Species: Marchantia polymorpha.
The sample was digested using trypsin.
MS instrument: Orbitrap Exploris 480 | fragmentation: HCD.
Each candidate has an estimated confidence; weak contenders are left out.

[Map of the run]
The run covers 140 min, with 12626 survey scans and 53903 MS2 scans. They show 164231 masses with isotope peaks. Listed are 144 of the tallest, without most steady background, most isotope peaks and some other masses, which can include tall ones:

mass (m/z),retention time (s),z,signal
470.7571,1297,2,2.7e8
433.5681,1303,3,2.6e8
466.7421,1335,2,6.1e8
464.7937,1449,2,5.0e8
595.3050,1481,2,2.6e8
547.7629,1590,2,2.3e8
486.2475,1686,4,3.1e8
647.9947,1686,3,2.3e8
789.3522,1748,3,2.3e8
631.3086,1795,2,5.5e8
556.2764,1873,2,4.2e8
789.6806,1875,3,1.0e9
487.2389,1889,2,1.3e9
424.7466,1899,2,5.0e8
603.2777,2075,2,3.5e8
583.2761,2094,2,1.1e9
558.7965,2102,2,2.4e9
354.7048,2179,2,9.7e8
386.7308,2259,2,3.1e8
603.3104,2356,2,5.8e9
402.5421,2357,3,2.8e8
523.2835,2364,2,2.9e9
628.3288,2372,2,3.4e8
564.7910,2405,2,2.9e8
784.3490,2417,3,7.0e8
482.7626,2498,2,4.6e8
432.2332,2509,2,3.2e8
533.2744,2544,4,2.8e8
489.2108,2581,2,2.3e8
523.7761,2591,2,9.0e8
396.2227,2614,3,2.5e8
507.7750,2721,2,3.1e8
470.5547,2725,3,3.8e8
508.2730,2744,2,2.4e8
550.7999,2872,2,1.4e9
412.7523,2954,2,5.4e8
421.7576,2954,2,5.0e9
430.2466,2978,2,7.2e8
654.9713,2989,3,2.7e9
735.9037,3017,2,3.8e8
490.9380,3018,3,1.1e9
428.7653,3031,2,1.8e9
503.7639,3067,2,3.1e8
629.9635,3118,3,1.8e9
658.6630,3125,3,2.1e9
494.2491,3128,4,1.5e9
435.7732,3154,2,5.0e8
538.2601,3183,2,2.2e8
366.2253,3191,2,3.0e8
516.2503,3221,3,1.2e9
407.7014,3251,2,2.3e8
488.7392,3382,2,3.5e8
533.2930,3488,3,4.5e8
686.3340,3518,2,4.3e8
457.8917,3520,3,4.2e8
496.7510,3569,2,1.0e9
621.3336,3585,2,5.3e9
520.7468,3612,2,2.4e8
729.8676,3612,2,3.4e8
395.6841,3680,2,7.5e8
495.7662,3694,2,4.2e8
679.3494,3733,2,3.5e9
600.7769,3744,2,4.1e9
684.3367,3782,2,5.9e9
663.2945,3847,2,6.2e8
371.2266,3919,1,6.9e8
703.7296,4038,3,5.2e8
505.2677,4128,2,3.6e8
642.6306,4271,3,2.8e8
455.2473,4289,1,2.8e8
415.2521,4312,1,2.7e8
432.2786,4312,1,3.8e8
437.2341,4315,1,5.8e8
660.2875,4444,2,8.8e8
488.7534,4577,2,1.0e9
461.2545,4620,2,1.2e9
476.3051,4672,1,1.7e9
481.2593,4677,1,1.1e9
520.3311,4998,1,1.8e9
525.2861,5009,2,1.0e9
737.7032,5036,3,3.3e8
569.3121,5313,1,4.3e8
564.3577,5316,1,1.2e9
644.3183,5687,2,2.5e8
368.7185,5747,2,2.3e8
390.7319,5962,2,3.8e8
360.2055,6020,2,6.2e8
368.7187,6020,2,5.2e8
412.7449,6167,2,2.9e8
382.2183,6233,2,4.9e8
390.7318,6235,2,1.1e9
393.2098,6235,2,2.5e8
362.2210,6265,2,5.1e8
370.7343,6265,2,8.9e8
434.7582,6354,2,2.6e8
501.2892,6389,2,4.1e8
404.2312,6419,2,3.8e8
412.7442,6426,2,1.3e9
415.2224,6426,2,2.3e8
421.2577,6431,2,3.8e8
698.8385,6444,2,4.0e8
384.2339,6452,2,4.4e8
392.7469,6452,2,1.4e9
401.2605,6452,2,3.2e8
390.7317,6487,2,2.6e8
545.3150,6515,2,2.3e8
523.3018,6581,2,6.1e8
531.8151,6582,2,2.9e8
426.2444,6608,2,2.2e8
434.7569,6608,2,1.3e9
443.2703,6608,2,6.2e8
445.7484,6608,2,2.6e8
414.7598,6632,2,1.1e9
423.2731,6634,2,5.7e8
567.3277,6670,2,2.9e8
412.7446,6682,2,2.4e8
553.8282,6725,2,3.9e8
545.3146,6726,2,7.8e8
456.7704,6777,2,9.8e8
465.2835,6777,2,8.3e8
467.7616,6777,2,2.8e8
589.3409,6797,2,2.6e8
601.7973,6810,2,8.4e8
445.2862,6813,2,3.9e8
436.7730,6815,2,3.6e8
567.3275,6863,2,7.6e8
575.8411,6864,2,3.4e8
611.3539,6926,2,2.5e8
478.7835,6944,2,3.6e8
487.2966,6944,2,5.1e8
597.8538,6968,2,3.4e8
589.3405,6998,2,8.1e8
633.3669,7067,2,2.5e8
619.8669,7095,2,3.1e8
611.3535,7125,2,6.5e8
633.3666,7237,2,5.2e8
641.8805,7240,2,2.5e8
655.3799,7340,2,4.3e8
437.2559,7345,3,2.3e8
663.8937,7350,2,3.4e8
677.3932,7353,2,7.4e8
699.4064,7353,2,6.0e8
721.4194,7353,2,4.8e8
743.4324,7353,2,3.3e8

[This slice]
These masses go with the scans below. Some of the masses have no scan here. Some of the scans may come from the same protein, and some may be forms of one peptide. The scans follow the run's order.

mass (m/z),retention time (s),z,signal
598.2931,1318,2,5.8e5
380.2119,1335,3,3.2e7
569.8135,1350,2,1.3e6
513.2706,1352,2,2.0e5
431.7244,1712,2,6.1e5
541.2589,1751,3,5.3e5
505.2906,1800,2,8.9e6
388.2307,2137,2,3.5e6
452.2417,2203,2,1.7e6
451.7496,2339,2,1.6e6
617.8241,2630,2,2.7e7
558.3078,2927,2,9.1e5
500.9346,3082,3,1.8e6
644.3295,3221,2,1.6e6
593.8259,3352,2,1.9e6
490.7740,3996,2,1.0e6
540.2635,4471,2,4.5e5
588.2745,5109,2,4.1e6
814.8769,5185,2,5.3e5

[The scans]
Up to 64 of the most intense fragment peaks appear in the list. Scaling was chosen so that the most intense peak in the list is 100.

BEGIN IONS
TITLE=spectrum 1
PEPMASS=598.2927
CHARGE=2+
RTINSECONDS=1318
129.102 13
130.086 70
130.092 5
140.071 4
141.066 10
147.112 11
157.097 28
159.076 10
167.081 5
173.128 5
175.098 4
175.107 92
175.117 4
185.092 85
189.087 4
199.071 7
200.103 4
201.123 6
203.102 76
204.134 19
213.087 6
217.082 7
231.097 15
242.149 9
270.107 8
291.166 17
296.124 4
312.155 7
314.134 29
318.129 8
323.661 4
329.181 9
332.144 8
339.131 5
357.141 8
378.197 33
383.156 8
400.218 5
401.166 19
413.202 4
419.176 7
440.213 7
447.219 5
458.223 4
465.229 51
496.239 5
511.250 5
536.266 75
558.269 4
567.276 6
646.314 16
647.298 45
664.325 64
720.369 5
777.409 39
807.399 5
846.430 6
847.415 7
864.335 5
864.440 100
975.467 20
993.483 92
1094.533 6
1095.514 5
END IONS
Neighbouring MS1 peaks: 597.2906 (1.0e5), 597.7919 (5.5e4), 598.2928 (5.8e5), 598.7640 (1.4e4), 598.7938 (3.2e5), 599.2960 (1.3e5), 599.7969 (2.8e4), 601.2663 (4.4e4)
Peptide call: TTESLQASSSGK - 0.99
From: WIBG Mago-binding domain-containing protein (AXG93_1864s1260, A0A176WPH3)
Assigned peaks: 864.440 = y9+, 175.107 = a2+, 993.483 = y10+, 185.092 = b2-H2O+, 203.102 = b2+, 536.266 = y6+, 130.086 = y1-NH3+, 664.325 = y7+, 465.229 = y5+, 647.298 = y7-NH3+, 777.409 = y8+, 378.197 = y4+, 314.134 = b3-H2O+, 975.467 = y10-H2O+, 204.134 = y2+, 401.166 = b4-H2O+, 291.166 = y3+, 646.314 = y7-H2O+, 231.097 = int. TE, 129.102 = y1-H2O+, 147.112 = y1+, 141.066 = int. AS-H2O, 159.076 = int. AS, 242.149 = int. LQ, 329.181 = int. SLQ, 332.144 = b3+, 318.129 = int. TES, 199.071 = int. ES-H2O, 847.415 = y9-NH3+, 419.176 = b4+, 217.082 = int. ES, 846.430 = y9-H2O+, 213.087 = int. TE-H2O, 201.123 = int. SL, 1094.533 = y11+, 400.218 = int. SLQA, 173.128 = int. SL-CO, 447.219 = y5-H2O+, 323.661 = y7-H2O++, 189.087 = int. ES-CO, 458.223 = int. ESLQ, 200.103 = int. QA

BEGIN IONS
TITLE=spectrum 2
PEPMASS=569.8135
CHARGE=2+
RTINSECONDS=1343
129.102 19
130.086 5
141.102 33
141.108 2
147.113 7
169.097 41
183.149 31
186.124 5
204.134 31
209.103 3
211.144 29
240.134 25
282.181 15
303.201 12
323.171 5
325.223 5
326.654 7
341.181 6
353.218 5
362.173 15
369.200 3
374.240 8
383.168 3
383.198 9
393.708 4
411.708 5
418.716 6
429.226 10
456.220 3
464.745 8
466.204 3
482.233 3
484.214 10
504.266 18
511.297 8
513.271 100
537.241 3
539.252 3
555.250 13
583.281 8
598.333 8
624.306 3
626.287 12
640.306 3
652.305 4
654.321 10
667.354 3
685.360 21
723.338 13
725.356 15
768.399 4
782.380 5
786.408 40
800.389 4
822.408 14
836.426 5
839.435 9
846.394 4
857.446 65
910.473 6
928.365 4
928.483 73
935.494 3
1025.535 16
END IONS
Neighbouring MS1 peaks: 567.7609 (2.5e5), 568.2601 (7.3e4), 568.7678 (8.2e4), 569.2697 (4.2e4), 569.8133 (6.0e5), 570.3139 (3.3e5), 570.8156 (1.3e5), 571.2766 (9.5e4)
Peptide call: LPAATSSHAVGK - 0.99
From: Reticulon-like protein (Mp_6g03260, A0AAF6BN29)
Assigned peaks: 513.271 = y11++, 928.483 = y10+, 857.446 = y9+, 169.097 = int. PA, 786.408 = y8+, 141.102 = int. PA-CO, 204.134 = y2+, 183.149 = a2+, 211.144 = b2+, 240.134 = int. PAA, 685.360 = y7+, 129.102 = y1-H2O+, 504.266 = y11-H2O++, 1025.535 = y11+, 282.181 = b3+, 303.201 = y3+, 429.226 = y9++, 383.198 = b8++, 839.435 = y9-H2O+, 374.240 = y4+, 511.297 = y5+, 598.333 = y6+, 464.745 = y10++, 147.113 = y1+, 910.473 = y10-H2O+, 341.181 = int. PAAT, 418.716 = b9++, 836.426 = b9+, 130.086 = y1-NH3+, 325.223 = a4+, 186.124 = y2-H2O+, 353.218 = b4+, 768.399 = y8-H2O+, 393.708 = y8++, 935.494 = b10+, 209.103 = int. HA, 383.168 = int. SSHA, 667.354 = y7-H2O+

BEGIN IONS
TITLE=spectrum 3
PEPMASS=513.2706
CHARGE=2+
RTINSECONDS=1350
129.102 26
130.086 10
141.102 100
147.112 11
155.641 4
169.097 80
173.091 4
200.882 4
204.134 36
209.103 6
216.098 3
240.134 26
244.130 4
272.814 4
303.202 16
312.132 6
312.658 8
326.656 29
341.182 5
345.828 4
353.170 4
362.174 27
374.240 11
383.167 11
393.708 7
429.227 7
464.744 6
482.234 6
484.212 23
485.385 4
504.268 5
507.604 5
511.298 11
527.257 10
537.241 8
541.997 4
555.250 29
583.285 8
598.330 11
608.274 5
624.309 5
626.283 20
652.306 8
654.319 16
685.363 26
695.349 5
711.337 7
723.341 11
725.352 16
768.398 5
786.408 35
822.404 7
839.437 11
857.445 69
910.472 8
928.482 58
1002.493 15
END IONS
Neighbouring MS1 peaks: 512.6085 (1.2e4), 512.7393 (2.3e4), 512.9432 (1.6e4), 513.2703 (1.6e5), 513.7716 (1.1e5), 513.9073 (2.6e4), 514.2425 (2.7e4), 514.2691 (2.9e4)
Relative to scan 2, the neutral mass is about 113.09 Da lighter. The two peak together, so the shorter may have broken off the longer in the ion source. Shared peaks include that scan's y6+, y7+, y8+, y8++, y9+, y9++, y10+ and y10++. Moved by the same mass, divided by the ion's charge: scan 2's b3+ to 169.097 (b2+ here), b4+ to 240.134 (b3+ here), b8++ to 326.656 (b7++ here), b9+ to 723.341 (b8+ here), b9++ to 362.174 (b8++ here).
Peptide call: PAATSSHAVGK - 0.99
From: Reticulon-like protein (Mp_6g03260, A0AAF6BN29)
Assigned peaks: 141.102 = a2+, 169.097 = b2+, 857.445 = y9+, 928.482 = y10+, 204.134 = y2+, 786.408 = y8+, 326.656 = b7++, 362.174 = b8++, 240.134 = b3+, 129.102 = y1-H2O+, 685.363 = y7+, 303.202 = y3+, 839.437 = y9-H2O+, 147.112 = y1+, 383.167 = int. SSHA, 723.341 = b8+, 511.298 = y5+, 374.240 = y4+, 598.330 = y6+, 130.086 = y1-NH3+, 910.472 = y10-H2O+, 652.306 = b7+, 429.227 = y9++, 822.404 = b9+, 393.708 = y8++, 464.744 = y10++, 312.132 = int. SSH, 209.103 = int. HA, 624.309 = a7+, 504.268 = precursor-H2O++, 341.182 = b4+, 768.398 = y8-H2O+, 695.349 = a8+, 244.130 = int. AAT, 173.091 = int. AT, 353.170 = b8-H2O++

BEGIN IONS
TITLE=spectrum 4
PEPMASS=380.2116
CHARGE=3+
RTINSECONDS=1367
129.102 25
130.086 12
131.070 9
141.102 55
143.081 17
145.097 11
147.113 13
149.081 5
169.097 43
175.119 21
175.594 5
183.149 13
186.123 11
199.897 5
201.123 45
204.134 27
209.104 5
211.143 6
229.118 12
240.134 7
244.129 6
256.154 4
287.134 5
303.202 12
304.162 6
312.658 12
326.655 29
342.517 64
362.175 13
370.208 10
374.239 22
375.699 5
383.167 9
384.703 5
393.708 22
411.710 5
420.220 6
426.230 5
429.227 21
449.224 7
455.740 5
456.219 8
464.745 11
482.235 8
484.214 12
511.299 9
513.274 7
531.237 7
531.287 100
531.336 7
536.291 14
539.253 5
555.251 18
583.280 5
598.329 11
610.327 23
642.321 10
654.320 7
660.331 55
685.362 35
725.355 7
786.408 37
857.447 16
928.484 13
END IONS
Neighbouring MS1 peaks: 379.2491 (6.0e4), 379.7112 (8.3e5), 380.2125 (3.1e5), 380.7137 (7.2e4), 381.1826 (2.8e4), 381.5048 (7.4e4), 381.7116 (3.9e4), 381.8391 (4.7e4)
The same neutral mass as scan 2, at another charge and at about the same time. The peaks in common include that scan's y7+, y8+, y8++, y9+, y9++, y10+, y10++ and y11++.
Peptide call: LPAATSSHAVGK - 0.99
From: Reticulon-like protein (Mp_6g03260, A0AAF6BN29)
Assigned peaks: 342.517 = y11+++, 786.408 = y8+, 685.362 = y7+, 204.134 = y2+, 129.102 = y1-H2O+, 393.708 = y8++, 374.239 = y4+, 429.227 = y9++, 857.447 = y9+, 183.149 = a2+, 147.113 = y1+, 928.484 = y10+, 303.202 = y3+, 130.086 = y1-NH3+, 598.329 = y6+, 186.123 = y2-H2O+, 464.745 = y10++, 383.167 = int. SSHA, 511.299 = y5+, 513.274 = y11++, 240.134 = int. PAA, 244.129 = int. AAT, 420.220 = y9-H2O++, 211.143 = b2+, 384.703 = y8-H2O++, 455.740 = y10-H2O++, 256.154 = y5++

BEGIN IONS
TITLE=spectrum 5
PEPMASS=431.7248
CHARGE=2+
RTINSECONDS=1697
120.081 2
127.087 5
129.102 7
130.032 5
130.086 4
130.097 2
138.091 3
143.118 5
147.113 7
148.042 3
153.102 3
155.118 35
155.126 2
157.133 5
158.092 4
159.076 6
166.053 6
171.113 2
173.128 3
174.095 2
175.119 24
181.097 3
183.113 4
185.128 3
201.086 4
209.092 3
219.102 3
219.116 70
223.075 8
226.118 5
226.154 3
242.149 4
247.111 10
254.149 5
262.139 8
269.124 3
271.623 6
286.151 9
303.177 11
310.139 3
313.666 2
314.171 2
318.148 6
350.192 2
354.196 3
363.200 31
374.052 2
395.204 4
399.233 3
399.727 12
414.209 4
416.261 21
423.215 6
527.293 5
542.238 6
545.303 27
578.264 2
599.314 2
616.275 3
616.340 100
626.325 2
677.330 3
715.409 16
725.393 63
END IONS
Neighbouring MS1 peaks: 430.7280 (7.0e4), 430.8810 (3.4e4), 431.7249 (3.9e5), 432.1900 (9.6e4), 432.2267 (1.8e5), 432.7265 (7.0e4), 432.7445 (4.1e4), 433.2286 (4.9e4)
Peptide call: M[+15.9949]VAELQR - 0.90; M[+15.9949]VAEIQR - 0.10
From: Histidine--tRNA ligase, cytoplasmic (AXG93_3415s1320, A0A176WGV7)
Assigned peaks, assuming the first: 616.340 = y5+, 219.116 = a2+, 545.303 = y4+, 175.119 = y1+, 416.261 = y3+, 715.409 = y6+, 399.727 = precursor-CH4SO++, 303.177 = y2+, 247.111 = b2+, 286.151 = y2-NH3+, 318.148 = b3+, 423.215 = precursor-NH3++, 527.293 = y4-H2O+, 254.149 = b3-CH4SO+, 143.118 = int. VA-CO, 158.092 = y1-NH3+, 183.113 = b2-CH4SO+, 201.086 = int. AE, 242.149 = int. LQ, 399.233 = y3-NH3+, 599.314 = y5-NH3+, 314.171 = int. AEL, 171.113 = int. VA

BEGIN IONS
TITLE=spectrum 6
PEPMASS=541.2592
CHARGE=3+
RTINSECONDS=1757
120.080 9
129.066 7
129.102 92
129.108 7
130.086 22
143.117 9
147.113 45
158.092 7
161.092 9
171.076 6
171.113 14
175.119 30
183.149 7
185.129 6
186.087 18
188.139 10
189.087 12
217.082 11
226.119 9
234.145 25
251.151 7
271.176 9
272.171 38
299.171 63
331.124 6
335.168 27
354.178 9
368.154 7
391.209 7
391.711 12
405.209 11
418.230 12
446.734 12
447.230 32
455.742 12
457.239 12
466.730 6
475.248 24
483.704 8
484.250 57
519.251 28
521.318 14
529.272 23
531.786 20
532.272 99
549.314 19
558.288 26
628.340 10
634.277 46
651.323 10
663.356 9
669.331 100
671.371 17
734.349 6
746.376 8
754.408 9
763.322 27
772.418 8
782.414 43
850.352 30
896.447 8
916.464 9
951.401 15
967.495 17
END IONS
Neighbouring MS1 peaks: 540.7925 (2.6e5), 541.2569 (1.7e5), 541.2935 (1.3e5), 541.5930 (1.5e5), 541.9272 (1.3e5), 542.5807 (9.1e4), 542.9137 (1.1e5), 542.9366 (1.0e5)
Peptide call: KVNDTLTSEDNTER - 0.99
From: RNA helicase (Mp_3g20650, A0AAF6B2Z9)
Assigned peaks: 634.277 = y5+, 175.119 = y1+, 850.352 = y7+, 519.251 = y4+, 763.322 = y6+, 558.288 = b5+, 671.371 = b6+, 951.401 = y8+, 457.239 = b4+, 405.209 = y3+, 754.408 = b7-H2O+, 772.418 = b7+, 158.092 = y1-NH3+, 331.124 = int. NDT

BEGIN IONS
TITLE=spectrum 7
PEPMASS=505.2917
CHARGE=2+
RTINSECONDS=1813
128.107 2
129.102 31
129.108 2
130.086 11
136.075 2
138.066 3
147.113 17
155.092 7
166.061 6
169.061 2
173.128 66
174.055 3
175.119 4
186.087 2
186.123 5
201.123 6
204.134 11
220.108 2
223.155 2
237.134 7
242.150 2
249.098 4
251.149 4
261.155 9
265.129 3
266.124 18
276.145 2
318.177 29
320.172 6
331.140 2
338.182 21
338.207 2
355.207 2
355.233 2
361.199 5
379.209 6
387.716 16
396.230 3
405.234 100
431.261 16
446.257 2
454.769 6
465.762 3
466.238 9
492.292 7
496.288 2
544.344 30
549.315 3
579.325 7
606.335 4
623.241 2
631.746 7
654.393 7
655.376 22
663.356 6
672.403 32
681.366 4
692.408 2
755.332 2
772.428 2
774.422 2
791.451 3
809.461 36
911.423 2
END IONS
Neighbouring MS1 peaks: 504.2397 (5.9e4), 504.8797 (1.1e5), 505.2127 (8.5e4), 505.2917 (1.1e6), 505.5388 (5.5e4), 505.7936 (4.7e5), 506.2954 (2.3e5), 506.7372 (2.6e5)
Peptide call: TVHQLLGGGK - 0.99
From: Reticulon-like protein (Mp_6g03260, A0AAF6BN29)
Assigned peaks: 405.234 = y8++, 173.128 = a2+, 809.461 = y8+, 672.403 = y7+, 129.102 = y1-H2O+, 544.344 = y6+, 318.177 = y4+, 655.376 = y7-NH3+, 338.182 = b3+, 266.124 = int. HQ, 147.113 = y1+, 431.261 = y5+, 130.086 = y1-NH3+, 204.134 = y2+, 466.238 = b4+, 261.155 = y3+, 237.134 = int. VH, 492.292 = int. HQLL, 579.325 = b5+, 454.769 = y9++, 320.172 = b3-H2O+, 201.123 = b2+, 379.209 = int. HQL, 186.123 = y2-H2O+, 496.288 = precursor-H2O++, 355.233 = int. QLL, 242.150 = int. QL, 692.408 = b6+, 446.257 = y9-NH3++

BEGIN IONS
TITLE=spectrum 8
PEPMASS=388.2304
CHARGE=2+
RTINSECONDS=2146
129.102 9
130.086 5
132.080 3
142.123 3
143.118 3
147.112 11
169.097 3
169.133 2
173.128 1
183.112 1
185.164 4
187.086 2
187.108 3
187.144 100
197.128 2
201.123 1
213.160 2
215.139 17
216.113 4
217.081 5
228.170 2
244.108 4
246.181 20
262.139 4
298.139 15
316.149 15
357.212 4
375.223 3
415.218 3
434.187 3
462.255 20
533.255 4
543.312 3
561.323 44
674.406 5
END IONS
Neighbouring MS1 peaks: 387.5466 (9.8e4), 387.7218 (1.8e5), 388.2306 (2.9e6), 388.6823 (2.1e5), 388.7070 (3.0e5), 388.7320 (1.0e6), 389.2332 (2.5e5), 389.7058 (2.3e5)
Peptide call: TLVSEVK - 0.98
From: Histidine--tRNA ligase, cytoplasmic (AXG93_3415s1320, A0A176WGV7)
Assigned peaks: 187.144 = a2+, 561.323 = y5+, 462.255 = y4+, 246.181 = y2+, 215.139 = b2+, 316.149 = int. VSE, 298.139 = int. VSE-H2O, 147.112 = y1+, 129.102 = y1-H2O+, 674.406 = y6+, 217.081 = int. SE, 130.086 = y1-NH3+, 357.212 = y3-H2O+, 185.164 = int. LV-CO, 187.108 = int. VS, 415.218 = int. VSEV, 169.097 = int. VS-H2O, 375.223 = y3+, 543.312 = y5-H2O+, 228.170 = y2-H2O+, 197.128 = b2-H2O+, 213.160 = int. LV

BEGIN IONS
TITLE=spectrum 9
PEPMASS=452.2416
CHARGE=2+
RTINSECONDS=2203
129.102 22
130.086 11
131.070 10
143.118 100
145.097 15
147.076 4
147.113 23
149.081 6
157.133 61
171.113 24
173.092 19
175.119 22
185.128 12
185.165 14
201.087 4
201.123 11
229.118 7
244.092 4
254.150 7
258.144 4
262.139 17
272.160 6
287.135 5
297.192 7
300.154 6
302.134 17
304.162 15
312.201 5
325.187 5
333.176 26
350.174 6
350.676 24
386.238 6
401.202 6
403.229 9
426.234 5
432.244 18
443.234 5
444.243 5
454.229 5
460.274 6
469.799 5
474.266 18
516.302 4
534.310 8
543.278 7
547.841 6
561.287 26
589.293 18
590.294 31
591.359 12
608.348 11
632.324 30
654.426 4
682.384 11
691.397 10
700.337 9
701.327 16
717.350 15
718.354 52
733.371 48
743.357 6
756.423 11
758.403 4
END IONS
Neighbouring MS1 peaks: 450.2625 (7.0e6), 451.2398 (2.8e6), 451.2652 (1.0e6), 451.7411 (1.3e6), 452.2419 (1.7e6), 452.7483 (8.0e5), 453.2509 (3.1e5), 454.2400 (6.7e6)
Peptide call: GLTAEVADK - 0.99
From: Histidine--tRNA ligase, cytoplasmic (AXG93_3415s1320, A0A176WGV7)
Assigned peaks: 143.118 = a2+, 733.371 = y7+, 632.324 = y6+, 333.176 = y3+, 561.287 = y5+, 171.113 = b2+, 147.113 = y1+, 129.102 = y1-H2O+, 432.244 = y4+, 302.134 = int. TAE, 262.139 = y2+, 130.086 = y1-NH3+, 543.278 = y5-H2O+, 254.150 = b3-H2O+, 401.202 = int. TAEV, 272.160 = b3+, 300.154 = int. AEV, 454.229 = b5-H2O+, 443.234 = precursor-H2O++, 325.187 = b4-H2O+

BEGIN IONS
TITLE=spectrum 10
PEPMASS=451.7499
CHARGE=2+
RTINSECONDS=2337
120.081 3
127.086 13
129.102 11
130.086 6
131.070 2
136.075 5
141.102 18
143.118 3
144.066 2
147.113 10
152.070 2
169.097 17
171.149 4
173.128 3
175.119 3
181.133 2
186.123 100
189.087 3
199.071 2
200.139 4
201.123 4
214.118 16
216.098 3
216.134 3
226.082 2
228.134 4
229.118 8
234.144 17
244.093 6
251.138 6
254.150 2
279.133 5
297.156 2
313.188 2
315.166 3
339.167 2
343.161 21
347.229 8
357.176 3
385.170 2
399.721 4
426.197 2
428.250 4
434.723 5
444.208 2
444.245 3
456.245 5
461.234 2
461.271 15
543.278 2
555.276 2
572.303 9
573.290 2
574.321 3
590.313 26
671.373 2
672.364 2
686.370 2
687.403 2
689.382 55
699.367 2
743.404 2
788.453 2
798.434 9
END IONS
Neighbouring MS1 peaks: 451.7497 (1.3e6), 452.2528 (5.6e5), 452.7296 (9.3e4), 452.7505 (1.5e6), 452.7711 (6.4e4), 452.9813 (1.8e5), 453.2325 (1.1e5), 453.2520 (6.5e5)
Peptide call: NVVENLSK - 0.99
From: Reticulon-like protein (Mp_6g03260, A0AAF6BN29)
Assigned peaks: 186.123 = a2+, 689.382 = y6+, 590.313 = y5+, 343.161 = int. VEN, 234.144 = y2+, 214.118 = b2+, 461.271 = y4+, 129.102 = y1-H2O+, 147.113 = y1+, 572.303 = y5-H2O+, 347.229 = y3+, 229.118 = int. VE, 130.086 = y1-NH3+, 244.093 = int. EN, 456.245 = int. VENL, 200.139 = int. NL-CO, 228.134 = int. NL, 201.123 = int. LS, 357.176 = int. ENL, 315.166 = int. NLS, 216.134 = y2-H2O+, 444.245 = y4-NH3+, 173.128 = int. LS-CO, 216.098 = int. EN-CO, 671.373 = y6-H2O+, 313.188 = b3+, 788.453 = y7+, 573.290 = y5-NH3+, 297.156 = int. NLS-H2O, 339.167 = int. ENL-H2O, 444.208 = int. ENLS, 226.082 = int. EN-H2O

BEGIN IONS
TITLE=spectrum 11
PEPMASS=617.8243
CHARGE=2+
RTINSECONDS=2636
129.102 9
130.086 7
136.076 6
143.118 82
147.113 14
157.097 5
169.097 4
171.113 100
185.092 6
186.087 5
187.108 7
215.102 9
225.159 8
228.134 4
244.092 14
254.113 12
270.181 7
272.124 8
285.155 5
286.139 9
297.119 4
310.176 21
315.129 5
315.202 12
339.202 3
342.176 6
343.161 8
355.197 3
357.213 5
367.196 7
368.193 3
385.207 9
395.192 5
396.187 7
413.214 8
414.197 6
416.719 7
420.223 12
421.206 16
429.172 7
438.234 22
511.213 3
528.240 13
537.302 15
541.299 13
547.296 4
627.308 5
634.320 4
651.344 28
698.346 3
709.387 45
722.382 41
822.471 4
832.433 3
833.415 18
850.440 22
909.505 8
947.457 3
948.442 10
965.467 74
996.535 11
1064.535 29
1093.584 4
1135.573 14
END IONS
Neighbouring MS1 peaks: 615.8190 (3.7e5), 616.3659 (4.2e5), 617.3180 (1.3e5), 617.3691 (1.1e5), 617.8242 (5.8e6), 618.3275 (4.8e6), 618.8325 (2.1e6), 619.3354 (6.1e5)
Peptide call: VAVDQANVQYK - 0.99
From: Reticulon-like protein (Mp_6g03260, A0AAF6BN29)
Assigned peaks: 171.113 = b2+, 143.118 = a2+, 965.467 = y8+, 722.382 = y6+, 1064.535 = y9+, 651.344 = y5+, 850.440 = y7+, 438.234 = y3+, 310.176 = y2+, 833.415 = y7-NH3+, 421.206 = y3-NH3+, 537.302 = y4+, 1135.573 = y10+, 244.092 = int. DQ, 147.113 = y1+, 420.223 = y3-H2O+, 948.442 = y8-NH3+, 129.102 = y1-H2O+, 385.207 = b4+, 215.102 = int. VD, 286.139 = int. AVD, 343.161 = int. VDQ, 413.214 = int. QANV, 270.181 = b3+, 429.172 = int. DQAN, 187.108 = int. VD-CO, 367.196 = b4-H2O+, 130.086 = y1-NH3+, 136.076 = Y immonium, 342.176 = int. NVQ, 315.129 = int. DQA, 285.155 = int. ANV, 186.087 = int. AN, 357.213 = a4+, 228.134 = int. VQ, 634.320 = y5-NH3+, 698.346 = b7+, 947.457 = y8-H2O+
Likely co-fragmented peptide: AAPSSLPAPEPAK [z=2] - 315.202 = y3+, 414.197 = b5+, 541.299 = y5+, 709.387 = y7+, 822.471 = y8+, 909.505 = y9+, 996.535 = y10+, 1093.584 = y11+

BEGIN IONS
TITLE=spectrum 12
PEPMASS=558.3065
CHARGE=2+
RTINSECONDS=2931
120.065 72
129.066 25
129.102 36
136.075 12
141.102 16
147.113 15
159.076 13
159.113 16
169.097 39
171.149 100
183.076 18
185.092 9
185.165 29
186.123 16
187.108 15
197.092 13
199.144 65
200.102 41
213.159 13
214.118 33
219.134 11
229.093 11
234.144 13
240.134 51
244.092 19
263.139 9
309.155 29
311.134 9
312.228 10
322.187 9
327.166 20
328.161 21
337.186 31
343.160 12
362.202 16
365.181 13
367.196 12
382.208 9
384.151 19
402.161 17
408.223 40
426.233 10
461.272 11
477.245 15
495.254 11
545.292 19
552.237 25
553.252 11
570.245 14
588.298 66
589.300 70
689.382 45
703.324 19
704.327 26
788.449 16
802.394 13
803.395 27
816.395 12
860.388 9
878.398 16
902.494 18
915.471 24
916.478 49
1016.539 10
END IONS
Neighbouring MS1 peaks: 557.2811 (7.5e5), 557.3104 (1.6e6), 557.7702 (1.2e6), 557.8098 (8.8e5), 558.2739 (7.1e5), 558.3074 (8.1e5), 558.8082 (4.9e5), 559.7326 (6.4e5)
Against scan 10, the neutral mass is about 213.11 Da heavier. Recurring here: that scan's y1+, y2+, y4+, y6+ and y7+.
Peptide call: VNNVVENLSK - 0.90
From: Reticulon-like protein (Mp_6g03260, A0AAF6BN29)
Assigned peaks: 689.382 = y6+, 129.102 = y1-H2O+, 214.118 = b2+, 328.161 = b3+, 902.494 = y8+, 186.123 = a2+, 788.449 = y7+, 147.113 = y1+, 197.092 = b2-NH3+, 234.144 = y2+, 461.272 = y4+, 1016.539 = y9+, 311.134 = b3-NH3+

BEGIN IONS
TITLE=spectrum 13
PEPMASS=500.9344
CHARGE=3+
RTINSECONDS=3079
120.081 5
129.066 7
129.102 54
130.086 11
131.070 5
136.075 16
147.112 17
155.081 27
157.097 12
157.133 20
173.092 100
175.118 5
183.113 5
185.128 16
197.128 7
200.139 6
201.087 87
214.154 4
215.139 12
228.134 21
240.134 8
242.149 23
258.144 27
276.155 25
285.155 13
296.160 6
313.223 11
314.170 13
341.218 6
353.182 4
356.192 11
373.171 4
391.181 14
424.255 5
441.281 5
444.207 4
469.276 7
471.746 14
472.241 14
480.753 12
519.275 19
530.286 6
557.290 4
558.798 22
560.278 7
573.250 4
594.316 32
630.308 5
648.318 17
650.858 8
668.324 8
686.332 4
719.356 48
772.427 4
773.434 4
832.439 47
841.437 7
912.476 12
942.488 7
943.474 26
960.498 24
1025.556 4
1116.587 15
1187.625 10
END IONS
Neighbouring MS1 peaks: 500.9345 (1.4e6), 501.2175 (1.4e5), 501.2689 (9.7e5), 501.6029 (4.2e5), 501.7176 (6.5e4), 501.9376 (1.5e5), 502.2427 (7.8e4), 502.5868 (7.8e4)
Peptide call: AEIAGVQLAEKDEK - 0.99
From: Ricin B lectin domain-containing protein (AXG93_4079s1000, A0A176VUP4)
Assigned peaks: 173.092 = a2+, 201.087 = b2+, 129.102 = y1-H2O+, 719.356 = y6+, 832.439 = y7+, 594.316 = y11++, 258.144 = y2-H2O+, 943.474 = y8-NH3+, 276.155 = y2+, 960.498 = y8+, 242.149 = int. QL, 558.798 = y10++, 228.134 = int. VQ, 157.133 = int. IA-CO, 519.275 = y4+, 147.112 = y1+, 648.318 = y5+, 185.128 = int. IA, 1116.587 = y10+, 471.746 = y8-H2O++, 472.241 = y8-NH3++, 391.181 = y3+, 285.155 = int. GVQ, 314.170 = b3+, 480.753 = y8++, 157.097 = int. GV, 130.086 = y1-NH3+, 356.192 = int. AGVQ, 1187.625 = y11+, 650.858 = y12++, 129.066 = int. AG, 942.488 = y8-H2O+, 200.139 = int. VQ-CO, 530.286 = y9++, 296.160 = b3-H2O+, 341.218 = int. VQL, 630.308 = y5-H2O+, 214.154 = int. QL-CO, 444.207 = int. AEKD, 373.171 = y3-H2O+

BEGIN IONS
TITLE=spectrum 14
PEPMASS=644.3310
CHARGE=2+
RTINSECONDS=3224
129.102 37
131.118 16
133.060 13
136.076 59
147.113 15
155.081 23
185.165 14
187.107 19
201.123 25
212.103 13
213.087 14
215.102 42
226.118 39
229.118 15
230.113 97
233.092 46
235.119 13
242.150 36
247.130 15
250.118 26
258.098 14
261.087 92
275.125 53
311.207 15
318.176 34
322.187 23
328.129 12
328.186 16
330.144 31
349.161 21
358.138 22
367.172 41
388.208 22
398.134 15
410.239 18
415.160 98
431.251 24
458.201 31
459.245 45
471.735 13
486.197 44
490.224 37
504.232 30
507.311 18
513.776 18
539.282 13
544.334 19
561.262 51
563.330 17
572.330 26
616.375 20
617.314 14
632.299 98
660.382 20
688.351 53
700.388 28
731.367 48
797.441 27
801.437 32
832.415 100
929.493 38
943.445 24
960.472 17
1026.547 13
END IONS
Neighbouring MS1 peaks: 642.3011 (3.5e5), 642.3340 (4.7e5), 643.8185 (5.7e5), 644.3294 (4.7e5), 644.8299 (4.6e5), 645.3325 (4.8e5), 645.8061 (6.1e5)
Peptide call: VDLQTVAAGDGNK - 0.99
From: Ricin B lectin domain-containing protein (AXG93_4079s1000, A0A176VUP4)
Assigned peaks: 832.415 = y9+, 632.299 = y7+, 561.262 = y6+, 731.367 = y8+, 215.102 = b2+, 129.102 = y1-H2O+, 490.224 = y5+, 242.150 = int. VAA, 318.176 = y3+, 943.445 = y10-NH3+, 187.107 = a2+, 960.472 = y10+, 328.186 = b3+, 147.113 = y1+, 471.735 = y10-H2O++, 539.282 = b5-H2O+

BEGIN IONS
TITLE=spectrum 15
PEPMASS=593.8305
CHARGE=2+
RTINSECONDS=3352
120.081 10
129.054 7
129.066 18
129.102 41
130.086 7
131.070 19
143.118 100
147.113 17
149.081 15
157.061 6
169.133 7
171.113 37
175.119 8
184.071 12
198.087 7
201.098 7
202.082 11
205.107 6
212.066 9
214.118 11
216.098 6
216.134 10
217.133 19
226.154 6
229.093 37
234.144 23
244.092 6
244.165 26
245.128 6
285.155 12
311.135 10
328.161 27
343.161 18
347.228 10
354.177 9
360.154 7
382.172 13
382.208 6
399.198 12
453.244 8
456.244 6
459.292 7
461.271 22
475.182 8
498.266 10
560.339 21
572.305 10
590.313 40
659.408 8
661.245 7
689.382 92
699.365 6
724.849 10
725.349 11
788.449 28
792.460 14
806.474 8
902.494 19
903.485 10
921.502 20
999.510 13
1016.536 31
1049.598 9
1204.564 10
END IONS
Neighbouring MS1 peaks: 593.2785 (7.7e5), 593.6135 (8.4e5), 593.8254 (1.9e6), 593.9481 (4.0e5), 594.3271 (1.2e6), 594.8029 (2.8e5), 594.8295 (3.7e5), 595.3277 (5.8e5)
Compared with scan 12, the neutral mass is about 71.05 Da heavier. Shared peaks include that scan's y1+, y2+, y4+, y6+, y7+, y8+ and y9+.
Peptide call: AVNNVVENLSK - 0.90
From: Reticulon-like protein (Mp_6g03260, A0AAF6BN29)
Assigned peaks: 143.118 = a2+, 689.382 = y6+, 129.102 = y1-H2O+, 590.313 = y5+, 171.113 = b2+, 229.093 = int. NN, 1016.536 = y9+, 788.449 = y7+, 328.161 = int. VNN, 234.144 = y2+, 461.271 = y4+, 902.494 = y8+, 343.161 = int. VEN, 147.113 = y1+, 382.172 = b4-NH3+, 999.510 = y9-NH3+, 285.155 = b3+, 399.198 = b4+, 214.118 = int. VN, 216.134 = y2-H2O+, 498.266 = b5+, 572.305 = y5-H2O+, 347.228 = y3+, 201.098 = int. NN-CO, 130.086 = y1-NH3+, 216.098 = int. EN-CO, 244.092 = int. EN, 456.244 = int. VENL

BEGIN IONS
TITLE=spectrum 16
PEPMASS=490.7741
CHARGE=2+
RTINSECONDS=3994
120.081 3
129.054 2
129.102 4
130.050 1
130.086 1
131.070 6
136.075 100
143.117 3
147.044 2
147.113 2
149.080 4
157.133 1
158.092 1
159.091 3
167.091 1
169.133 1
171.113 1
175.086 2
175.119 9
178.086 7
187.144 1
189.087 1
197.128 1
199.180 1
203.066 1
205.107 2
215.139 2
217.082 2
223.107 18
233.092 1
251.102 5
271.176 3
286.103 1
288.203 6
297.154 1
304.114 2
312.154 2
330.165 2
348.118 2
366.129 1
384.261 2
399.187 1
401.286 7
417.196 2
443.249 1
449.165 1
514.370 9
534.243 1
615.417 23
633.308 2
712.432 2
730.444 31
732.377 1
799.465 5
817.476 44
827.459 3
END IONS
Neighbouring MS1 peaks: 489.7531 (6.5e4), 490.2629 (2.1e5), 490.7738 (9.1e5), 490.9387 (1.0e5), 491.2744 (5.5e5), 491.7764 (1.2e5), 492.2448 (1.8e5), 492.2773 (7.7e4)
Peptide call: YSDTLILR - 0.99
From: Large ribosomal subunit protein uL2c (rpl2, P06378)
Assigned peaks: 136.075 = Y immonium, 817.476 = y7+, 730.444 = y6+, 615.417 = y5+, 223.107 = a2+, 175.119 = y1+, 514.370 = y4+, 401.286 = y3+, 288.203 = y2+, 799.465 = y7-H2O+, 251.102 = b2+, 271.176 = y2-NH3+, 304.114 = int. SDT, 712.432 = y6-H2O+, 417.196 = int. SDTL, 215.139 = int. TL, 330.165 = int. DTL, 312.154 = int. DTL-H2O, 348.118 = b3-H2O+, 384.261 = y3-NH3+, 217.082 = int. DT, 233.092 = b2-H2O+, 203.066 = int. SD, 187.144 = int. TL-CO, 286.103 = int. SDT-H2O, 366.129 = b3+, 158.092 = y1-NH3+, 197.128 = int. TL-H2O, 189.087 = int. DT-CO, 449.165 = b4-H2O+, 443.249 = int. DTLI

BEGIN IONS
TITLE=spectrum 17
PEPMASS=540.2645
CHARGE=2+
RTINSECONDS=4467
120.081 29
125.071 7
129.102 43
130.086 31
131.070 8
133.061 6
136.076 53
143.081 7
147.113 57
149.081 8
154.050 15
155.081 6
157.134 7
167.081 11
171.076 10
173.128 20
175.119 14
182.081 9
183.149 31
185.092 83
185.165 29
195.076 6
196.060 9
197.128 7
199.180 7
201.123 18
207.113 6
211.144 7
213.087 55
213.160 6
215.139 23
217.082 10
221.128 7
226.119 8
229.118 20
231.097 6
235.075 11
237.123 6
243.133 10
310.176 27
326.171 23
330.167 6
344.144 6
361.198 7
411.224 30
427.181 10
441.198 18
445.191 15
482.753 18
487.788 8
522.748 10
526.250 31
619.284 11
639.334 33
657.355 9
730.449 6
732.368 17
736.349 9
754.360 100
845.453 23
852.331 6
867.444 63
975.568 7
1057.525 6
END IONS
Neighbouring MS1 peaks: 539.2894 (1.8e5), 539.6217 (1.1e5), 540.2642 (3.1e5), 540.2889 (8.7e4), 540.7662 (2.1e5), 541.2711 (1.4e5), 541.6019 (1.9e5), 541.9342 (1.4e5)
Peptide call: DPLDIDTYK - 0.99
From: RNA helicase (Mp_3g20650, A0AAF6B2Z9)
Assigned peaks: 754.360 = y6+, 185.092 = a2+, 867.444 = y7+, 147.113 = y1+, 213.087 = b2+, 136.076 = Y immonium, 129.102 = y1-H2O+, 639.334 = y5+, 130.086 = y1-NH3+, 183.149 = int. PL-CO, 526.250 = y4+, 411.224 = y3+, 310.176 = y2+, 326.171 = b3+, 229.118 = int. LD, 201.123 = int. LD-CO, 441.198 = b4+, 482.753 = y8++, 445.191 = int. DIDT, 217.082 = int. DT, 736.349 = y6-H2O+, 211.144 = int. PL, 330.167 = int. IDT, 344.144 = int. DID, 195.076 = b2-H2O+

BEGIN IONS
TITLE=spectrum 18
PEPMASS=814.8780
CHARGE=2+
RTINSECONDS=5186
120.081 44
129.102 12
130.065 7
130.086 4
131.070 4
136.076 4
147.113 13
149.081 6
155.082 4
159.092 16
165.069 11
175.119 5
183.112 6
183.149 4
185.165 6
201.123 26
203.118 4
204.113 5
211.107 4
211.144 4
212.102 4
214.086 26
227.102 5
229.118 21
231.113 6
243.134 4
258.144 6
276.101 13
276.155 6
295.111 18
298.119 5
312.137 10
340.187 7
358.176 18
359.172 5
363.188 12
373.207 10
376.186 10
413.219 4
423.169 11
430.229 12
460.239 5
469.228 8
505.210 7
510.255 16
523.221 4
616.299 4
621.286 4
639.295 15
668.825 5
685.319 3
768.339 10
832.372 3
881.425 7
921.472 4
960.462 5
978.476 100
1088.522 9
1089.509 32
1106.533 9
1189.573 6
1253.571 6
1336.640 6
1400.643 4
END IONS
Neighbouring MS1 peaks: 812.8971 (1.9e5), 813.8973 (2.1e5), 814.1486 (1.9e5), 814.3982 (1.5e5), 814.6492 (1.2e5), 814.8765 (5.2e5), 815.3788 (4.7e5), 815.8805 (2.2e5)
Peptide call: EVFM[+15.9949]QPLEEFSEK - 0.99
From: Ricin B lectin domain-containing protein (AXG93_4079s1000, A0A176VUP4)
Assigned peaks: 978.476 = y8+, 120.081 = F immonium, 1089.509 = y9-NH3+, 201.123 = a2+, 229.118 = b2+, 358.176 = b3-H2O+, 295.111 = int. FM[+15.9949], 510.255 = y4+, 639.295 = y5+, 147.113 = y1+, 276.101 = int. M[+15.9949]Q, 129.102 = y1-H2O+, 363.188 = y3+, 423.169 = int. FM[+15.9949]Q, 376.186 = b3+, 768.339 = y6+, 1106.533 = y9+, 1088.522 = y9-H2O+, 469.228 = int. PLEE, 505.210 = b4-H2O+, 881.425 = y7+, 340.187 = int. PLE, 1253.571 = y10+, 1189.573 = y10-CH4SO+, 258.144 = y2-H2O+, 1336.640 = y11-CH4SO+, 276.155 = y2+, 960.462 = y8-H2O+, 243.134 = int. LE, 130.086 = y1-NH3+, 183.149 = int. PL-CO, 211.107 = b2-H2O+, 616.299 = int. PLEEF, 211.144 = int. PL, 621.286 = y5-H2O+, 1400.643 = y11+, 523.221 = b4+

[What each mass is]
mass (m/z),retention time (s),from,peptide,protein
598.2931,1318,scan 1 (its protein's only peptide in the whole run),TTESLQASSSGK,WIBG Mago-binding domain-containing protein (A0A176WPH3) (rests on one peptide)
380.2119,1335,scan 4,LPAATSSHAVGK,Reticulon-like protein (A0AAF6BN29)
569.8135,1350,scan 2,LPAATSSHAVGK,Reticulon-like protein (A0AAF6BN29)
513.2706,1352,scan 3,PAATSSHAVGK,Reticulon-like protein (A0AAF6BN29)
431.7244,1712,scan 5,M[+15.9949]VAELQR,"Histidine--tRNA ligase, cytoplasmic (A0A176WGV7)"
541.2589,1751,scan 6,KVNDTLTSEDNTER,RNA helicase (A0AAF6B2Z9)
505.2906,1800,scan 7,TVHQLLGGGK,Reticulon-like protein (A0AAF6BN29)
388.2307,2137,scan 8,TLVSEVK,"Histidine--tRNA ligase, cytoplasmic (A0A176WGV7)"
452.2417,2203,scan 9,GLTAEVADK,"Histidine--tRNA ligase, cytoplasmic (A0A176WGV7)"
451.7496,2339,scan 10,NVVENLSK,Reticulon-like protein (A0AAF6BN29)
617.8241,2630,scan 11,VAVDQANVQYK,Reticulon-like protein (A0AAF6BN29)
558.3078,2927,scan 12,VNNVVENLSK,Reticulon-like protein (A0AAF6BN29)
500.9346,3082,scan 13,AEIAGVQLAEKDEK,Ricin B lectin domain-containing protein (A0A176VUP4)
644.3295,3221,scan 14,VDLQTVAAGDGNK,Ricin B lectin domain-containing protein (A0A176VUP4)
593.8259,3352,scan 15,AVNNVVENLSK,Reticulon-like protein (A0AAF6BN29)
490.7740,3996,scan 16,YSDTLILR,rpl2
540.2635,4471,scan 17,DPLDIDTYK,RNA helicase (A0AAF6B2Z9)
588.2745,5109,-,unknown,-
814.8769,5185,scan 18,EVFM[+15.9949]QPLEEFSEK,Ricin B lectin domain-containing protein (A0A176VUP4)

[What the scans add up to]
- Scans 2, 3, 4, 7, 10, 11, 12 and 15: 7 peptides of Reticulon-like protein (Mp_6g03260, A0AAF6BN29). These scans cover residues 13-35, 47-56 and 212-222 of its 243 residues.
- Scans 5, 8 and 9: 3 peptides of Histidine--tRNA ligase, cytoplasmic (AXG93_3415s1320, A0A176WGV7). These scans cover residues 544-550, 763-771 and 991-997 of its 1002 residues.
- Scans 6 and 17: 2 peptides of RNA helicase (Mp_3g20650, A0AAF6B2Z9). These scans cover residues 151-164 and 293-301 of its 793 residues.
- Scans 13, 14 and 18: 3 peptides of Ricin B lectin domain-containing protein (AXG93_4079s1000, A0A176VUP4). These scans cover residues 161-173, 198-210 and 311-324 of its 393 residues.